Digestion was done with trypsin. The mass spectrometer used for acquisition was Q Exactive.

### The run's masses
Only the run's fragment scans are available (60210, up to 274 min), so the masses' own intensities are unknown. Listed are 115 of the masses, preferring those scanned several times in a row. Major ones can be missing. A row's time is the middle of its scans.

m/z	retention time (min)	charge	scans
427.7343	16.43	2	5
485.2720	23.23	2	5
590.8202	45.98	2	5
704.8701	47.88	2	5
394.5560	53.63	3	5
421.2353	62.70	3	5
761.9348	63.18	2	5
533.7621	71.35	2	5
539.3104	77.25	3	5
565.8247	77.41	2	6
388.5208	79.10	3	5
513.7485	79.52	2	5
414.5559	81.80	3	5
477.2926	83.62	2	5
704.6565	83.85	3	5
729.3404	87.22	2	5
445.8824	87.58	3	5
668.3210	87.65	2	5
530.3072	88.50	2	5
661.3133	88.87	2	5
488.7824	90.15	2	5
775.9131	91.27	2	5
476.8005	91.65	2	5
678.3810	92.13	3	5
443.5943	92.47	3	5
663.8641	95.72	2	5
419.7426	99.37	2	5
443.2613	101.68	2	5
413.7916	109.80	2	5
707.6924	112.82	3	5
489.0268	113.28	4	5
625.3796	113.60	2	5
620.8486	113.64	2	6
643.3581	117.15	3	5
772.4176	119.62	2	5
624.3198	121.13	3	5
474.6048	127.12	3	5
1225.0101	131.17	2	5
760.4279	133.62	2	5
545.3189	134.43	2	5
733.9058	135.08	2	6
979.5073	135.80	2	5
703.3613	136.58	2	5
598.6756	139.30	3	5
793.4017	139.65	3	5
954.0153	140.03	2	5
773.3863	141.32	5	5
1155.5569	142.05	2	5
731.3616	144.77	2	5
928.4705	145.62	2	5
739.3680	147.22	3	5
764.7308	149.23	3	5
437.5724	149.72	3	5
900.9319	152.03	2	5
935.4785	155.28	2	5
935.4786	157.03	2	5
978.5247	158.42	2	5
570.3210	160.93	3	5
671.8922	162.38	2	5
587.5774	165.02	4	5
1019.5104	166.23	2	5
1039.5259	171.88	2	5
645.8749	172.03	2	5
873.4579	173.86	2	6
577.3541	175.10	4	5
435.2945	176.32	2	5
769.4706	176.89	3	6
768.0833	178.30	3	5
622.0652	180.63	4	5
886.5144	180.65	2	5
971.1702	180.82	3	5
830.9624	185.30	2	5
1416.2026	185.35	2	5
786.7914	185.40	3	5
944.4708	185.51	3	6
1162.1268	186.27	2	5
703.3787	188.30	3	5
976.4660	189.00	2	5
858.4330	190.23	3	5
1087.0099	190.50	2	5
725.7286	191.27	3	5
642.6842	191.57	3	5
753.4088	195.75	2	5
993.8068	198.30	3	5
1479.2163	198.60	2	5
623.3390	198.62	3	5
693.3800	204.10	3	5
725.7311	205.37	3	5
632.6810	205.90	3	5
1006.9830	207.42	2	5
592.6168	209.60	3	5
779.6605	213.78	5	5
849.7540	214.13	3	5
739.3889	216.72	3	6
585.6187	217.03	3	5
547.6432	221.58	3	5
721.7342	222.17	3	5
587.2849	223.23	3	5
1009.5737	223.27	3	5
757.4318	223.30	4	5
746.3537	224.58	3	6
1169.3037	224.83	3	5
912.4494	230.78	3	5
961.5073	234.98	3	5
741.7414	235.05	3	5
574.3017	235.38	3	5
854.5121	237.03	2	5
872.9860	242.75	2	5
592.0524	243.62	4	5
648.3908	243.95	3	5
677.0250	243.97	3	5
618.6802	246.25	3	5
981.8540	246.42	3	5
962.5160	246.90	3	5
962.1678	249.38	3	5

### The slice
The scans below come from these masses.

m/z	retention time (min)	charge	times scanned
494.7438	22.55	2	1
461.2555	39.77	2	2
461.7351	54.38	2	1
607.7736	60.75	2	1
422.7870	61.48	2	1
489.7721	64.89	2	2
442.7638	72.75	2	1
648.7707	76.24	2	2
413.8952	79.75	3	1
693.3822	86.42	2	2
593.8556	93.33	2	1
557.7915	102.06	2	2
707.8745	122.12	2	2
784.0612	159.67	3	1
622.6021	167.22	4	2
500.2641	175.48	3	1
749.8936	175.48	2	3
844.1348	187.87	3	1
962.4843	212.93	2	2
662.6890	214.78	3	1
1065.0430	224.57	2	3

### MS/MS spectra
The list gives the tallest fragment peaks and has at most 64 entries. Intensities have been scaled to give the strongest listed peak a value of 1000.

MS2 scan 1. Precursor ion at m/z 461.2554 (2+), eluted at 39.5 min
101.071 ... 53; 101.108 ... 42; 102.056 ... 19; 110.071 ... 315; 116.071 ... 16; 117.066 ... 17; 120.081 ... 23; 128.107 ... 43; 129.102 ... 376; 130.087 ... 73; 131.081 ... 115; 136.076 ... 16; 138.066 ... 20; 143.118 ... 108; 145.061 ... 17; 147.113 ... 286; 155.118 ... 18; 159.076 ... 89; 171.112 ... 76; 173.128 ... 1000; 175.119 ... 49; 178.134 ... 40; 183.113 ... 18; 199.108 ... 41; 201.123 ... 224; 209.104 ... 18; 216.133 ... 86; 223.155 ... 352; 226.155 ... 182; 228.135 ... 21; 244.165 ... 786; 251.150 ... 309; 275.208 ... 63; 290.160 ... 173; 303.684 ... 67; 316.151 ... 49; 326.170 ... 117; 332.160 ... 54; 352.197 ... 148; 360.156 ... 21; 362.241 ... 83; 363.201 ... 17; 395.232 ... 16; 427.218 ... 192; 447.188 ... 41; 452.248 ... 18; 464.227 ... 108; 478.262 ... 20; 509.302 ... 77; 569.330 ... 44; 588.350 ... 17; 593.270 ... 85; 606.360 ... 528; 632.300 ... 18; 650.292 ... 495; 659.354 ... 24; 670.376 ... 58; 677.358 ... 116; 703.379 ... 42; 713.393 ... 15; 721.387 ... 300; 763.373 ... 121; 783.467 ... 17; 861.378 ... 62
Peak annotations:
101.108,immonium K
120.081,immonium F
129.102,y1-H2O
130.087,y1-NH3
147.113,y1
173.128,a2
183.113,b2-H2O
201.123,b2
275.208,y2
303.684,y5^2
316.151,b3
332.160,internal PFS
360.156,internal DPF
362.241,y3
363.201,internal FSK
447.188,internal DPFS
452.248,p-H2O^2
509.302,y4
588.350,y5-H2O
606.360,y5
703.379,y6-H2O
721.387,y6
Candidates:
1. TVDPFSKK - 99%
Likely interfering peptide: SAIGEGMTR (2+), giving b2 159.076, y1 175.119, y4 464.227, y5 593.270, y6 650.292, y7 763.373

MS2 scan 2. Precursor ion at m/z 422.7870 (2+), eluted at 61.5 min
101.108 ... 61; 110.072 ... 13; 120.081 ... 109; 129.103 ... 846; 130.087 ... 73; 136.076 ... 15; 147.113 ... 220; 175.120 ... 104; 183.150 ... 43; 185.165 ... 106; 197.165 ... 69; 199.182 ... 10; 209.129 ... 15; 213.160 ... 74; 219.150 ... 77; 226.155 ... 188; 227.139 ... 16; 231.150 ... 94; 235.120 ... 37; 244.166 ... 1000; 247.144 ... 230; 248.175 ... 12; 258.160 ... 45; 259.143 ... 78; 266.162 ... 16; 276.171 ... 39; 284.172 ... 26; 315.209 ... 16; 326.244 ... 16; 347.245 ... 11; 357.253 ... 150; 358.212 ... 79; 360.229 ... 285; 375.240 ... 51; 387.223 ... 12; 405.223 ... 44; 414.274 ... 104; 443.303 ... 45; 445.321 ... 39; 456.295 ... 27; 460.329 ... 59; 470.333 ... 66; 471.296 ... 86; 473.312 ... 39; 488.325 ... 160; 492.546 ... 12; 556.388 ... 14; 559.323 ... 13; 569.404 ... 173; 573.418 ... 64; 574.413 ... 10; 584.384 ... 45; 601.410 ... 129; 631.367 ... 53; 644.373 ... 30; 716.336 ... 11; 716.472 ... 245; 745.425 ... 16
Peak annotations:
101.108,a1
120.081,immonium F
129.103,y1-H2O
130.087,y1-NH3
147.113,y1
185.165,internal VI-CO
213.160,internal VI
219.150,internal FV-CO
226.155,y2-H2O
227.139,y2-NH3
244.166,y2
247.144,internal FV
248.175,a2
258.160,b2-H2O
259.143,b2-NH3
276.171,b2
326.244,internal VIL
347.245,a3
357.253,y3
358.212,b3-NH3
360.229,internal FVI
375.240,b3
414.274,p-NH3^2
460.329,a4
470.333,y4
471.296,b4-NH3
473.312,internal FVIL
488.325,b4
569.404,y5
573.418,a5
584.384,b5-NH3
601.410,b5
716.472,y6
Candidates:
1. KFVILPK - 99%

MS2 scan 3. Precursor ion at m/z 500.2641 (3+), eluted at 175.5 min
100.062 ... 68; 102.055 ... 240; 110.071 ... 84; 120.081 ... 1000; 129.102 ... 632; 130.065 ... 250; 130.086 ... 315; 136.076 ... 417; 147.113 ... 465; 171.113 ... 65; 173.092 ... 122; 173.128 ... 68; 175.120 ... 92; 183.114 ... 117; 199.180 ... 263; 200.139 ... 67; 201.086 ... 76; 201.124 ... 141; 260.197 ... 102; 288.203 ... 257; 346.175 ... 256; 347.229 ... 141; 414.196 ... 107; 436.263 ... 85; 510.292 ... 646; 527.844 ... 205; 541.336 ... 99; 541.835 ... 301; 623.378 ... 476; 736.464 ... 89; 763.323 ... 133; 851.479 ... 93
Peak annotations:
102.055,immonium E
120.081,immonium F
129.102,y1-H2O
130.086,y1-NH3
136.076,immonium Y
147.113,y1
171.113,b2
173.128,internal SI-CO
183.114,internal SI-H2O
201.124,internal SI
260.197,y2
347.229,y3
414.196,b4
510.292,y4
623.378,y5
736.464,y6
763.323,b7
851.479,y7
Candidates:
1. LGENFSDLLYSIK - 99%

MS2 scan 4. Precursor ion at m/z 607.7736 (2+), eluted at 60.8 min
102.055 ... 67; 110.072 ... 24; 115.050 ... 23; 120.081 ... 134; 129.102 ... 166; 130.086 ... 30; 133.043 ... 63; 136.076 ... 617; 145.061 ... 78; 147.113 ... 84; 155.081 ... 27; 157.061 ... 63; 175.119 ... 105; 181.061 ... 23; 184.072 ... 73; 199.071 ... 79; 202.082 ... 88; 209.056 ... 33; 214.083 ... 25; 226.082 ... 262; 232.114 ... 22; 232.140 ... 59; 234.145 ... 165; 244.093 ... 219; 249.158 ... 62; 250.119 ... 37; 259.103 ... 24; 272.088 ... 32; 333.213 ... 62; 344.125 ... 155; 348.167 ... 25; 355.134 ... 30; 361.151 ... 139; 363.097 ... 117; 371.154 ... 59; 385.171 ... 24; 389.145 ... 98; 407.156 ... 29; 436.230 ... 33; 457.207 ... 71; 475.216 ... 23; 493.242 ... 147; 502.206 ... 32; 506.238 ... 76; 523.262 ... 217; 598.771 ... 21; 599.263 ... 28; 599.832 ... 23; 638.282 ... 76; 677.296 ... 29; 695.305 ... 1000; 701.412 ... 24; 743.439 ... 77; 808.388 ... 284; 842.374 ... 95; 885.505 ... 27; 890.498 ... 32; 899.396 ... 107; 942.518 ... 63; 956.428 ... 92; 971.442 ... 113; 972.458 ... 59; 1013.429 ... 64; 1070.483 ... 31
Peak annotations:
102.055,a1
129.102,y1-H2O
130.086,y1-NH3
133.043,immonium C(cam)
136.076,immonium Y
147.113,y1
226.082,b2-H2O
234.145,y2
244.093,b2
333.213,y3
363.097,internal SDC[+57.0215]
389.145,b3-H2O
407.156,b3
493.242,y4
598.771,p-H2O^2
599.263,p-NH3^2
677.296,y6-H2O
695.305,y6
808.388,y7
971.442,y8
Candidates:
1. ENYLSDC[+57.0215]VSK - 99%

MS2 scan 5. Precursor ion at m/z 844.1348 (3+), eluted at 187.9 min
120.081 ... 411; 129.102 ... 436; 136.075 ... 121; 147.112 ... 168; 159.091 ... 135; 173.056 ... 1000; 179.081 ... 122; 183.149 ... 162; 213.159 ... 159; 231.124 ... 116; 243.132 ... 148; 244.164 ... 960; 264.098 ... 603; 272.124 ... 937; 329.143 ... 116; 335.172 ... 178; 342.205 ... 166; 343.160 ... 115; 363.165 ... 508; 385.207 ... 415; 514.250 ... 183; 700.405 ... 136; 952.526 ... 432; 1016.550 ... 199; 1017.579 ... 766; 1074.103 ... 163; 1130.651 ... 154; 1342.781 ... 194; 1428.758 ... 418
Peak annotations:
120.081,immonium F
129.102,y1-H2O
147.112,y1
173.056,b1
213.159,internal VI
243.132,internal IE
244.164,y2
272.124,b2
385.207,b3
514.250,b4
952.526,y17^2
1428.758,y13
Candidates:
1. [+43.0058]-EVIELPIKHPELFESLGIAQPK - 40%

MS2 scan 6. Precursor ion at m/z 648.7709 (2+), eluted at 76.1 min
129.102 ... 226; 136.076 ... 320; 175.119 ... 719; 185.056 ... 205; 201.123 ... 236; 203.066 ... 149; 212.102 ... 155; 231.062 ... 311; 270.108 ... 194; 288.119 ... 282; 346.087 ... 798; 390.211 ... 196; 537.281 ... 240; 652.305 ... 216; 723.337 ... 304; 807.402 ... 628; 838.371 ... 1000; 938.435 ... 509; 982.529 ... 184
Peak annotations:
175.119,y1
203.066,a2
231.062,b2
346.087,b3
390.211,y3
537.281,y4
652.305,y5
723.337,y6
838.371,y7
Candidates:
1. DDDLDADFSQR - 99%

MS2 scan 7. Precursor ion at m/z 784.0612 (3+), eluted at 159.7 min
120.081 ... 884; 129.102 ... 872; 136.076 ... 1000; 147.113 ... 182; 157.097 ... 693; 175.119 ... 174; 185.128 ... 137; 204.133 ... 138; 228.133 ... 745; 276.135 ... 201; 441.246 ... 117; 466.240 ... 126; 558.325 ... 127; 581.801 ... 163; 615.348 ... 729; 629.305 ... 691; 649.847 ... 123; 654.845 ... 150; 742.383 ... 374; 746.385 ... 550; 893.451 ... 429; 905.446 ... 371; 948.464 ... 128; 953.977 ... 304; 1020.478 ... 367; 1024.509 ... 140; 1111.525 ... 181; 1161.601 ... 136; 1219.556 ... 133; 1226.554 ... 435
Peak annotations:
120.081,immonium F
129.102,y1-H2O
147.113,y1
204.133,y2
558.325,y6
581.801,b12-NH3^2
615.348,y7
654.845,b13-H2O^2
746.385,y8
893.451,y9
905.446,y17^2
953.977,y18^2
1024.509,y10
1161.601,b12-H2O
Candidates:
1. AGLSDPNRPIASFMFMGPTGVGK - 90%
Likely interfering peptide: FQFEC[+57.0215]GNYSGAADYLYQYR (3+), giving y1 175.119, b2 276.135, y3 466.240, y4 629.305, y5 742.383, y7 1020.478

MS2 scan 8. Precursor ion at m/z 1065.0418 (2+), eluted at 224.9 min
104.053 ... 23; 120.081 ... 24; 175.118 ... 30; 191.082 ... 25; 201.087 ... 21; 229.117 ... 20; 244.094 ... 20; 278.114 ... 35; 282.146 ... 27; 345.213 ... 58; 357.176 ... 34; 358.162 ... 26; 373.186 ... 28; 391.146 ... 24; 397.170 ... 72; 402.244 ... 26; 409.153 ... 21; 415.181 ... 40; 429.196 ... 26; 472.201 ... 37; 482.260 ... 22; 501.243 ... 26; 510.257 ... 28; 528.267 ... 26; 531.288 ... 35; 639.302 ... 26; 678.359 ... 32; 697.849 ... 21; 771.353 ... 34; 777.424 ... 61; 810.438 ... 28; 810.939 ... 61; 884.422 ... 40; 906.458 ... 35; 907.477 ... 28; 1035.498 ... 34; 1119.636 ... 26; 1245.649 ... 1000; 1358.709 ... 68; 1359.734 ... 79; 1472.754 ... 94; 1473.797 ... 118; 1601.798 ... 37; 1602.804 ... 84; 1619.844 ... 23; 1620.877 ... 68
Peak annotations:
120.081,immonium F
175.118,y1
201.087,b2
229.117,internal DL
244.094,internal EN
282.146,b3-H2O
357.176,internal LEN
358.162,internal DLE
397.170,b4-H2O
402.244,y3
415.181,b4
472.201,internal DLEN
510.257,b5-H2O
528.267,b5
531.288,y4
639.302,b6-H2O
678.359,y5
771.353,b7
777.424,y6
884.422,b8
906.458,y7
1035.498,y8
1245.649,y10
1358.709,y11
1472.754,y12
1601.798,y13
Candidates:
1. EAVDLENIPLEEVFENLR - 99%

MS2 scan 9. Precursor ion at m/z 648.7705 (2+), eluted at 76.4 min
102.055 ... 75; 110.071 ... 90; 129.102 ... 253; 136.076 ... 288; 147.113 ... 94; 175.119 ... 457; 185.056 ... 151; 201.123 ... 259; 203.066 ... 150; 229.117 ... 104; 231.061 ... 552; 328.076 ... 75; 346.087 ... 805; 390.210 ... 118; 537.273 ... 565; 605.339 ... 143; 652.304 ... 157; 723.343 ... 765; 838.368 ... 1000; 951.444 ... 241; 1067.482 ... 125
The same precursor as scan 6 and at about the same time. The peaks in common include that scan's b2, b3, y1, y3, y4, y5, y6 and y7.
Peak annotations:
175.119,y1
201.123,internal DL-CO
203.066,a2
229.117,internal DL
231.061,b2
328.076,b3-H2O
346.087,b3
390.210,y3
537.273,y4
652.304,y5
723.343,y6
838.368,y7
951.444,y8
Candidates:
1. DDDLDADFSQR - 99%

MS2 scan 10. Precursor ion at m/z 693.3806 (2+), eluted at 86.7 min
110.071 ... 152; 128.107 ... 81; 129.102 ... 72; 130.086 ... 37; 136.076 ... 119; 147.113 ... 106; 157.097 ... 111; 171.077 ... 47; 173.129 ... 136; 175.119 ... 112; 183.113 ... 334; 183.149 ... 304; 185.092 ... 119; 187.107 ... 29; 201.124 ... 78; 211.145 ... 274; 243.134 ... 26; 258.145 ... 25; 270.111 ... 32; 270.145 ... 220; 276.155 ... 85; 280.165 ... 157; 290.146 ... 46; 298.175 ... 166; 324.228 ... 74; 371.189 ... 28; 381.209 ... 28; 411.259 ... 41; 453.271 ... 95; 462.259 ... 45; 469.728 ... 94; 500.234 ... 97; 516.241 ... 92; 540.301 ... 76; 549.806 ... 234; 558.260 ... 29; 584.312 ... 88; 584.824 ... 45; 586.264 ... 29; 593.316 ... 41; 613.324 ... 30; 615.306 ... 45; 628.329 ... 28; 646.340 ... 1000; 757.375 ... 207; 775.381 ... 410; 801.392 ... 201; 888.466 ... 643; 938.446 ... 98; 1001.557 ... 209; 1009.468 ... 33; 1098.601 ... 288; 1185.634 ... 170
Peak annotations:
129.102,y1-H2O
130.086,y1-NH3
147.113,y1
157.097,internal SP-CO
173.129,a2
183.113,b2-H2O
183.149,internal PL-CO
185.092,internal SP
187.107,internal SV
201.124,b2
211.145,internal PL
243.134,internal LE
258.145,y2-H2O
270.145,b3-H2O
276.155,y2
280.165,internal SPL-H2O
298.175,internal SPL
324.228,internal PLL
411.259,internal SPLL
453.271,internal PLLE
462.259,y4
500.234,internal PSSVE
549.806,y10^2
584.312,y11-H2O^2
593.316,y11^2
628.329,y6-H2O
646.340,y6
757.375,y7-H2O
775.381,y7
888.466,y8
1001.557,y9
1098.601,y10
1185.634,y11
Candidates:
1. VTSPLLEPSSVEK - 99%

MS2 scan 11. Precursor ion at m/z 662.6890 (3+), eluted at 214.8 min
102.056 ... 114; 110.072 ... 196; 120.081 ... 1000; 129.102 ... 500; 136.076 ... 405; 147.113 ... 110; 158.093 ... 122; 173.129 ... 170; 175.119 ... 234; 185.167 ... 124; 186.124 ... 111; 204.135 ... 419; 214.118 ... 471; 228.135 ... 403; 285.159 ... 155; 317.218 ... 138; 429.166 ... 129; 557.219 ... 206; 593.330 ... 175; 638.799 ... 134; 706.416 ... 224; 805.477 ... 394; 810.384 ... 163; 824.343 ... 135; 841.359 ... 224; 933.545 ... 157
Peak annotations:
102.056,immonium E
120.081,immonium F
129.102,y1-H2O
147.113,y1
186.124,a2
204.135,y2
214.118,b2
228.135,internal VQ
285.159,b3
317.218,y3
557.219,internal PSEDQ
593.330,y5
706.416,y6
805.477,y7
824.343,b8-NH3
841.359,b8
933.545,y8
Candidates:
1. VNAPSEDQIVQVLEFIGK - 99%

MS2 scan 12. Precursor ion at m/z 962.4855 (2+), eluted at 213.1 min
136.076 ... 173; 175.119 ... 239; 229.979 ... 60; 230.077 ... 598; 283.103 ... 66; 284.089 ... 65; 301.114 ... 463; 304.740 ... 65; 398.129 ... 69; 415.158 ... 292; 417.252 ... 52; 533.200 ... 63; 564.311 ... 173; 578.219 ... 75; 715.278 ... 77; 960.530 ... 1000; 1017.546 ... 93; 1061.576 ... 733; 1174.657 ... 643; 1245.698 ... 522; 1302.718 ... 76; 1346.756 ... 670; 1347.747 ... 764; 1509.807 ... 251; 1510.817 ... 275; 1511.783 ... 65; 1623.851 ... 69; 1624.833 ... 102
Peak annotations:
136.076,immonium Y
175.119,y1
230.077,b2
283.103,b3-H2O
284.089,b3-NH3
301.114,b3
398.129,b4-NH3
415.158,b4
564.311,y4
578.219,b5
960.530,y7
1061.576,y8
1174.657,y9
1245.698,y10
1346.756,y11
1509.807,y12
1510.817,y12 iso1
1623.851,y13
Candidates:
1. NDANYTALTPLWFLER - 99%

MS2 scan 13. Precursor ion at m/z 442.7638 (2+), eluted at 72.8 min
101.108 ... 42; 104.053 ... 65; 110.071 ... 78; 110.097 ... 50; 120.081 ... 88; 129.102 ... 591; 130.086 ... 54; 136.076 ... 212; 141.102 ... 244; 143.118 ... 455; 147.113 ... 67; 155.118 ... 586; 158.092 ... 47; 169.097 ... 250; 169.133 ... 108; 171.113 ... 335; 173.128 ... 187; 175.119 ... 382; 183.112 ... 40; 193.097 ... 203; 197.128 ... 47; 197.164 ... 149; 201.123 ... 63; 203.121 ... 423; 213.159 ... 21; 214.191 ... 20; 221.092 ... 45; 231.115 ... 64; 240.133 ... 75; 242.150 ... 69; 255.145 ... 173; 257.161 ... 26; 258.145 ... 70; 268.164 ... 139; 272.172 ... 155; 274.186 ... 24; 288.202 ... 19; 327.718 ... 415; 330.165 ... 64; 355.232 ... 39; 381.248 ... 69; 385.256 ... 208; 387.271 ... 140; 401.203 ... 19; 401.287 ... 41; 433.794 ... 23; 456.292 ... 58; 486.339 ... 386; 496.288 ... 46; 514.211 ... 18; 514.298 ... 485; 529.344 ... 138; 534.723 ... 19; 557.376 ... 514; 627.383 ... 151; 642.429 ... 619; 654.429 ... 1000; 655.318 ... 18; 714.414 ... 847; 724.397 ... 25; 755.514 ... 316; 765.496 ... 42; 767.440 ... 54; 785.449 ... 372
Peak annotations:
143.118,a2
158.092,y1-NH3
171.113,b2
175.119,y1
240.133,b3-H2O
255.145,y2-NH3
258.145,b3
272.172,y2
330.165,internal SIE
385.256,y3
401.203,internal ASIE
496.288,y4-H2O
514.298,y4
627.383,y5
714.414,y6
767.440,y7-H2O
785.449,y7
Candidates:
1. VASIEIPR - 99%

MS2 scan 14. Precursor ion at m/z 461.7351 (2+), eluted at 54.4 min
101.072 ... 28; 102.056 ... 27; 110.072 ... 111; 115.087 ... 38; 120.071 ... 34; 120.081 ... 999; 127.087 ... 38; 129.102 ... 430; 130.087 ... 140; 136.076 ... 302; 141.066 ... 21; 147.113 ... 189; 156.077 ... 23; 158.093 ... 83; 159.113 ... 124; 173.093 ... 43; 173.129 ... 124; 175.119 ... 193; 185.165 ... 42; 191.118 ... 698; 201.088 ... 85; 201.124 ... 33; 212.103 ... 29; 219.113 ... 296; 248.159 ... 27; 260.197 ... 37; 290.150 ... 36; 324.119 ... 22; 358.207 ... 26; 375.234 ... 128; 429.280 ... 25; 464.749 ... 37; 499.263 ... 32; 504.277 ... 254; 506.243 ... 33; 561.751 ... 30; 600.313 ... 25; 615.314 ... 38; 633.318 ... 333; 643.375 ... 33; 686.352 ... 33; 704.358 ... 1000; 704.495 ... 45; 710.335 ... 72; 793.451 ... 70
Peak annotations:
102.056,immonium E
120.081,immonium F
158.093,y1-NH3
173.093,internal AE-CO
173.129,internal SL-CO
175.119,y1
191.118,a2
201.088,internal AE
201.124,internal SL
219.113,b2
290.150,b3
358.207,y3-NH3
375.234,y3
504.277,y4
615.314,y5-H2O
633.318,y5
686.352,y6-H2O
704.358,y6
Candidates:
1. AFAEESLR - 99%

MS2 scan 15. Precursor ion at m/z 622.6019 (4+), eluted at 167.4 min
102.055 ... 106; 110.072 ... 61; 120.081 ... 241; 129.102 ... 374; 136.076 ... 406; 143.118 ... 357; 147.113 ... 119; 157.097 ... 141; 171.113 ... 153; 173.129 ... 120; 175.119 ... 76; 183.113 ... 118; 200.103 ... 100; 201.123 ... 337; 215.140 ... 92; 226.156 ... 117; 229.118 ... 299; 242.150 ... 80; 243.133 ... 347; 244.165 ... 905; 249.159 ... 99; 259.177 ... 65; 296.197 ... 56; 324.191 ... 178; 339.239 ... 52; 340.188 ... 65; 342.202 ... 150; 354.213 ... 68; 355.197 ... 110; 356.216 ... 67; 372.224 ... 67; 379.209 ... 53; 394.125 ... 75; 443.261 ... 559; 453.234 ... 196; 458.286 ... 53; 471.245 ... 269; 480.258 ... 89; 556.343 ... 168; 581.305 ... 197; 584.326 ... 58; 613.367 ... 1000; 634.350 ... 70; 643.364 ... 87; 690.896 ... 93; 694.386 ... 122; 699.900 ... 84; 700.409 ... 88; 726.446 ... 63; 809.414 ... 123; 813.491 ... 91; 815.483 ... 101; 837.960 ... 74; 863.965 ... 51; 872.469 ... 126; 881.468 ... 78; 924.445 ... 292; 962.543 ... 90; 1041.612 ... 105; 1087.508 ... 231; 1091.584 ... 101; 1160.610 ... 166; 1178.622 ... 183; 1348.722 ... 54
Peak annotations:
102.055,a1
110.072,immonium H
120.081,immonium F
129.102,y1-H2O
143.118,internal LG-CO
147.113,y1
171.113,internal LG
200.103,internal AQ
201.123,a2
215.140,internal IE-CO
226.156,y2-H2O
229.118,b2
242.150,internal GIA
243.133,internal IE
244.165,y2
324.191,b3-H2O
339.239,internal PIK
340.188,internal ELP
342.202,b3
354.213,y3-H2O
355.197,y3-NH3
356.216,internal IEL
372.224,y3
443.261,y4
453.234,b4-H2O
471.245,b4
556.343,y5
584.326,b5
613.367,y6
634.350,b11-H2O^2
643.364,b11^2
690.896,b12-H2O^2
699.900,b12^2
726.446,y7
813.491,y8
837.960,b14^2
872.469,b15-H2O^2
881.468,b15^2
1041.612,b9-H2O
Candidates:
1. EVIELPIKHPELFESLGIAQPK - 99%

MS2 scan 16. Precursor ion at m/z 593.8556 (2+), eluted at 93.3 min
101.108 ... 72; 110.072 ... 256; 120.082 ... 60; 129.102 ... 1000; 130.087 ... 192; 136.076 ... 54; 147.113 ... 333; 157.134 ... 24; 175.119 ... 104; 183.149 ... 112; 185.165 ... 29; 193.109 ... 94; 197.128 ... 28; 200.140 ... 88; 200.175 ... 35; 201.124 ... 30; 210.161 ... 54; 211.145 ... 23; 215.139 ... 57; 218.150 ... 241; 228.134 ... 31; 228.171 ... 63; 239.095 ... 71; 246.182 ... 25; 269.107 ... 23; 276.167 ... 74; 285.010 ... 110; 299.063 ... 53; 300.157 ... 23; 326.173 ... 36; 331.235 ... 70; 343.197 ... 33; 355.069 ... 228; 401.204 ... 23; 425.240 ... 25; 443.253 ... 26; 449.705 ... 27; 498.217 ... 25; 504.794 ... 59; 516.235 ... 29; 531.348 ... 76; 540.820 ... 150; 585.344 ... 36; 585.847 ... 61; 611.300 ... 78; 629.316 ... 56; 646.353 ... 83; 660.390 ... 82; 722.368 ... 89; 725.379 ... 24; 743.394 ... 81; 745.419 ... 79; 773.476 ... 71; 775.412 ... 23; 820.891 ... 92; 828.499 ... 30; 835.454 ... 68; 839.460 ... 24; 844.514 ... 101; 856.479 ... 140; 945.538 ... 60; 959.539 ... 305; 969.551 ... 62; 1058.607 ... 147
Peak annotations:
101.108,a1
129.102,y1-H2O
130.087,y1-NH3
147.113,y1
200.140,y2-H2O
200.175,a2
201.124,y2-NH3
210.161,b2-H2O
211.145,b2-NH3
218.150,y2
228.171,b2
300.157,internal DAI
326.173,b3-NH3
331.235,y3
343.197,b3
401.204,internal AIES
443.253,internal IESL
531.348,y5
585.344,p-NH3^2
660.390,y6
725.379,b7-H2O
743.394,b7
773.476,y7
844.514,y8
856.479,b8
959.539,y9
969.551,b9
1058.607,y10
Candidates:
1. KVDAIESLIAK - 99%

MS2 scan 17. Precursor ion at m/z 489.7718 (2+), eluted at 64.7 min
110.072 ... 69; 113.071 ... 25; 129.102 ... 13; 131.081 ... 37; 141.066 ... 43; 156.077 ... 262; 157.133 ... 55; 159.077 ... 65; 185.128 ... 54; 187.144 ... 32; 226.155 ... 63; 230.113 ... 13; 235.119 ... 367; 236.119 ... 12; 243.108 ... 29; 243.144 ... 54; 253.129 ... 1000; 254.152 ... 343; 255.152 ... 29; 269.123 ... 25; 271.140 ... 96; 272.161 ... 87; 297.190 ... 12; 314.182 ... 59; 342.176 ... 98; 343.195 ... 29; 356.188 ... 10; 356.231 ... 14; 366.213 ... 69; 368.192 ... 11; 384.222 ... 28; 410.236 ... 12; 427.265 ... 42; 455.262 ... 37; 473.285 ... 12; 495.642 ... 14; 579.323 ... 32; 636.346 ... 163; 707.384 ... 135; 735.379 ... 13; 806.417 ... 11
Peak annotations: nothing assigned
Candidates: no reliable match

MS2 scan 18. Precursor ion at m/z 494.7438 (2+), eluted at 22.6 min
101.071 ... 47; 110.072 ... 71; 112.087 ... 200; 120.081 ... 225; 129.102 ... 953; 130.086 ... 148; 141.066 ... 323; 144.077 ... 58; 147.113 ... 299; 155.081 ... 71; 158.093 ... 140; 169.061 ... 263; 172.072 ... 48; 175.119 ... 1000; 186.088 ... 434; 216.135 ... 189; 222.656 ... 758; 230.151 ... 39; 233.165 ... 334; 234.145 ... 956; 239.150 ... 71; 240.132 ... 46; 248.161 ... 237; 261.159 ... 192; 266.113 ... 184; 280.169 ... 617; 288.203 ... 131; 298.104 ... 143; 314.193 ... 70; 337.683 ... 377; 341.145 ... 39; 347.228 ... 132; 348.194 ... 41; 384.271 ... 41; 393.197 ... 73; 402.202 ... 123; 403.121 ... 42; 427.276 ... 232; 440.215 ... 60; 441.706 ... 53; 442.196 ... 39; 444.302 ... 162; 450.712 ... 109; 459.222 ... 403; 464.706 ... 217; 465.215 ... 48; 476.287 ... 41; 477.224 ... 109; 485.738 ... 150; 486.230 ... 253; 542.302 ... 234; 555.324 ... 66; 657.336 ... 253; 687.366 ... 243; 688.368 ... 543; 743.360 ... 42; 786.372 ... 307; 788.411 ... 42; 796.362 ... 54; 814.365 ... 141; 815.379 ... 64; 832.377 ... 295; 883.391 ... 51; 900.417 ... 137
Peak annotations: nothing assigned
Candidates: no peptide assigned

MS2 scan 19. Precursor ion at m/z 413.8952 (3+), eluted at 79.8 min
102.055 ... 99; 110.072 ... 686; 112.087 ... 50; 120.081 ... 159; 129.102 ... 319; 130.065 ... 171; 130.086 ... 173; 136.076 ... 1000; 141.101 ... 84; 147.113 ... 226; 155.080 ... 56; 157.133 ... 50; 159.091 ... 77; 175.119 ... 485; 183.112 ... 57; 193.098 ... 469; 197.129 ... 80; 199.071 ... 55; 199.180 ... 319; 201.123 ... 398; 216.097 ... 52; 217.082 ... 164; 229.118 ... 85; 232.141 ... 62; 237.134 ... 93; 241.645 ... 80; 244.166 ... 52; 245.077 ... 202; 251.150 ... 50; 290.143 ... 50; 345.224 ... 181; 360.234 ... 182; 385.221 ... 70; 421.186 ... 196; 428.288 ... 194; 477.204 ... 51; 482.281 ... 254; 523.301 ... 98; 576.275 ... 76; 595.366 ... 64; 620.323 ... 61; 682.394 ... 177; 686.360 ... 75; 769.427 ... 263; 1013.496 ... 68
Peak annotations:
102.055,immonium E
110.072,immonium H
112.087,immonium R-NH3
175.119,y1
199.180,a2
232.141,y2
241.645,y4^2
345.224,y3
385.221,y7^2
482.281,y4
595.366,y5
682.394,y6
769.427,y7
1013.496,y9
Candidates:
1. IIDESSLHLGR - 99%

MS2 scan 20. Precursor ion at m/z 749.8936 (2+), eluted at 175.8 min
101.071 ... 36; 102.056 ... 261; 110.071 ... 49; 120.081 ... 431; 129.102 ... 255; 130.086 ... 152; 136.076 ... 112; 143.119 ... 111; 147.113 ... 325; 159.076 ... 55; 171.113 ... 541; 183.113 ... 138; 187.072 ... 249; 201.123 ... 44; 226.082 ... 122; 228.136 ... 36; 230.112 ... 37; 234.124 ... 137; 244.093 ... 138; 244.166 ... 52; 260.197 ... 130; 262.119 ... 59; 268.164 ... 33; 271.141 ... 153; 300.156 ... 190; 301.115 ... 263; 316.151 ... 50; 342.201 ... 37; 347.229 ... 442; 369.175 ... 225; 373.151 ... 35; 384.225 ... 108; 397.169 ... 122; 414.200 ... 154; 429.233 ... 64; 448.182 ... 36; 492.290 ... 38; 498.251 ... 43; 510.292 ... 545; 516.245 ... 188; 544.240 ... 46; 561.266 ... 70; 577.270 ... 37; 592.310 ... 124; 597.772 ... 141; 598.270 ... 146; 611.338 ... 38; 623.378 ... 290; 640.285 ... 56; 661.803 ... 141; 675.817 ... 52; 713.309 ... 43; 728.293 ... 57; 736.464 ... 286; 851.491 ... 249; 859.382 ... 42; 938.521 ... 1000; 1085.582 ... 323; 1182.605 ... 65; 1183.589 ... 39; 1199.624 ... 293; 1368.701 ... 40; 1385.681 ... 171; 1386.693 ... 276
Same neutral mass as scan 3, in a different charge state and at about the same time. Shared peaks include that scan's b4, y1, y2, y3, y4, y5, y6 and y7.
Peak annotations:
102.056,immonium E
120.081,immonium F
129.102,y1-H2O
130.086,y1-NH3
136.076,immonium Y
143.119,a2
147.113,y1
159.076,internal GE-CO
171.113,b2
183.113,internal SI-H2O
187.072,internal GE
201.123,internal SI
226.082,internal EN-H2O
234.124,internal NF-CO
244.093,internal EN
260.197,y2
262.119,internal NF
300.156,b3
301.115,internal GEN
316.151,internal SDL
342.201,internal DLL
347.229,y3
397.169,b4-NH3
414.200,b4
429.233,internal SDLL
448.182,internal GENF
492.290,y4-H2O
510.292,y4
544.240,b5-NH3
561.266,b5
623.378,y5
736.464,y6
851.491,y7
859.382,b8-NH3
938.521,y8
1085.582,y9
1182.605,y10-NH3
1199.624,y10
1385.681,y12
1386.693,y12 iso1
Candidates:
1. LGENFSDLLYSIK - 99%

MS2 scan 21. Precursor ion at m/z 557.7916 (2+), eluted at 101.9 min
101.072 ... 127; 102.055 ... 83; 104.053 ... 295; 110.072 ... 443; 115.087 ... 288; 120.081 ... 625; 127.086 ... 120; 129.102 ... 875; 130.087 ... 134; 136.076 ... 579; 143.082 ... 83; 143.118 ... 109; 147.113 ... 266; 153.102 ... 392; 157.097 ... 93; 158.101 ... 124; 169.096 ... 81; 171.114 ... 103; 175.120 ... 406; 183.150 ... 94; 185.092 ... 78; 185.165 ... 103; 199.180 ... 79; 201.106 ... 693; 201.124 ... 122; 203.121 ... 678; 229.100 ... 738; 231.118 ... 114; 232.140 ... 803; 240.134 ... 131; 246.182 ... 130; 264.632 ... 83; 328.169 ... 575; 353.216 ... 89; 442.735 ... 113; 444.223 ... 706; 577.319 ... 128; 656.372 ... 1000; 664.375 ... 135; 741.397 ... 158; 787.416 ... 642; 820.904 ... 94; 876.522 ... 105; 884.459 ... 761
Peak annotations:
104.053,immonium M
175.120,y1
201.106,internal PM-CO
203.121,a2
229.100,internal PM
231.118,b2
232.140,y2
328.169,b3
442.735,y8^2
444.223,y4
656.372,y6
787.416,y7
884.459,y8
Candidates:
1. MVPMVLPDGR - 99%

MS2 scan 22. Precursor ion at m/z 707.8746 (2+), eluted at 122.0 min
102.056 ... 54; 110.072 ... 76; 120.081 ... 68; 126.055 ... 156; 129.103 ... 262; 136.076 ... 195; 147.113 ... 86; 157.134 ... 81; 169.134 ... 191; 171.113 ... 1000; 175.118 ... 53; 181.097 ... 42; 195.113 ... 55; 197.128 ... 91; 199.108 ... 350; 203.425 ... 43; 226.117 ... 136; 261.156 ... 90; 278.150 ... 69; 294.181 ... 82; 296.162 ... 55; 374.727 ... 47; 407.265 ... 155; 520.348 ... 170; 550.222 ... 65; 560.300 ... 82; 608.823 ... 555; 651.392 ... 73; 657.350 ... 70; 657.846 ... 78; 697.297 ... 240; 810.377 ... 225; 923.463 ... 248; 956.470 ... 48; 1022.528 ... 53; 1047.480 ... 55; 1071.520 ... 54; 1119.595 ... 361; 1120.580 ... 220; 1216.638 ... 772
Peak annotations: nothing assigned
Candidates: unidentified

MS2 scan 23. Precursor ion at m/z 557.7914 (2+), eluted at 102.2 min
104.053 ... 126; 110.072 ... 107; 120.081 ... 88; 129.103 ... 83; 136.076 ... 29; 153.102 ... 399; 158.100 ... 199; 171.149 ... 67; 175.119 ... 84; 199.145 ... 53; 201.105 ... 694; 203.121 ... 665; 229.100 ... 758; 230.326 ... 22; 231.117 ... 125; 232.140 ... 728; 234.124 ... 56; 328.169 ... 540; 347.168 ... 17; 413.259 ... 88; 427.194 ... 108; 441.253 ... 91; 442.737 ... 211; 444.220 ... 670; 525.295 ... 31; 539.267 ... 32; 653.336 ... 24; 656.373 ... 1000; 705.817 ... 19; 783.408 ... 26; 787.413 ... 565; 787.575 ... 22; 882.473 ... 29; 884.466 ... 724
The same precursor as scan 21 and at about the same time. Recurring here: scan 21's b3, y1, y2, y4, y6, y7, y8 and y8^2.
Peak annotations:
104.053,immonium M
175.119,y1
201.105,internal PM-CO
203.121,a2
229.100,internal PM
231.117,b2
232.140,y2
328.169,b3
347.168,y3
427.194,y4-NH3
441.253,internal PMVL
442.737,y8^2
444.220,y4
653.336,internal PMVLPD
656.373,y6
787.413,y7
884.466,y8
Candidates:
1. MVPMVLPDGR - 99%

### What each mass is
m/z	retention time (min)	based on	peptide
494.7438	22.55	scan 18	no label
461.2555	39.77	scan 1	TVDPFSKK
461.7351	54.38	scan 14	AFAEESLR
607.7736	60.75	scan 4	ENYLSDC[+57.0215]VSK
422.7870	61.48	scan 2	KFVILPK
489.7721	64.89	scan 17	no label
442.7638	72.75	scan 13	VASIEIPR
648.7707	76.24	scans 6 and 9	DDDLDADFSQR
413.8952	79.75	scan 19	IIDESSLHLGR
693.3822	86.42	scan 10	VTSPLLEPSSVEK
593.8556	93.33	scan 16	KVDAIESLIAK
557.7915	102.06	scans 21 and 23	MVPMVLPDGR
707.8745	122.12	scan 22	no label
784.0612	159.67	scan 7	AGLSDPNRPIASFMFMGPTGVGK
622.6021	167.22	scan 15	EVIELPIKHPELFESLGIAQPK
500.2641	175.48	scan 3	LGENFSDLLYSIK
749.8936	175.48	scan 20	LGENFSDLLYSIK
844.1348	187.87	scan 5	[+43.0058]-EVIELPIKHPELFESLGIAQPK (only a guess)
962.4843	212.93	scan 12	NDANYTALTPLWFLER
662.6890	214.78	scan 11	VNAPSEDQIVQVLEFIGK
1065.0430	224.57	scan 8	EAVDLENIPLEEVFENLR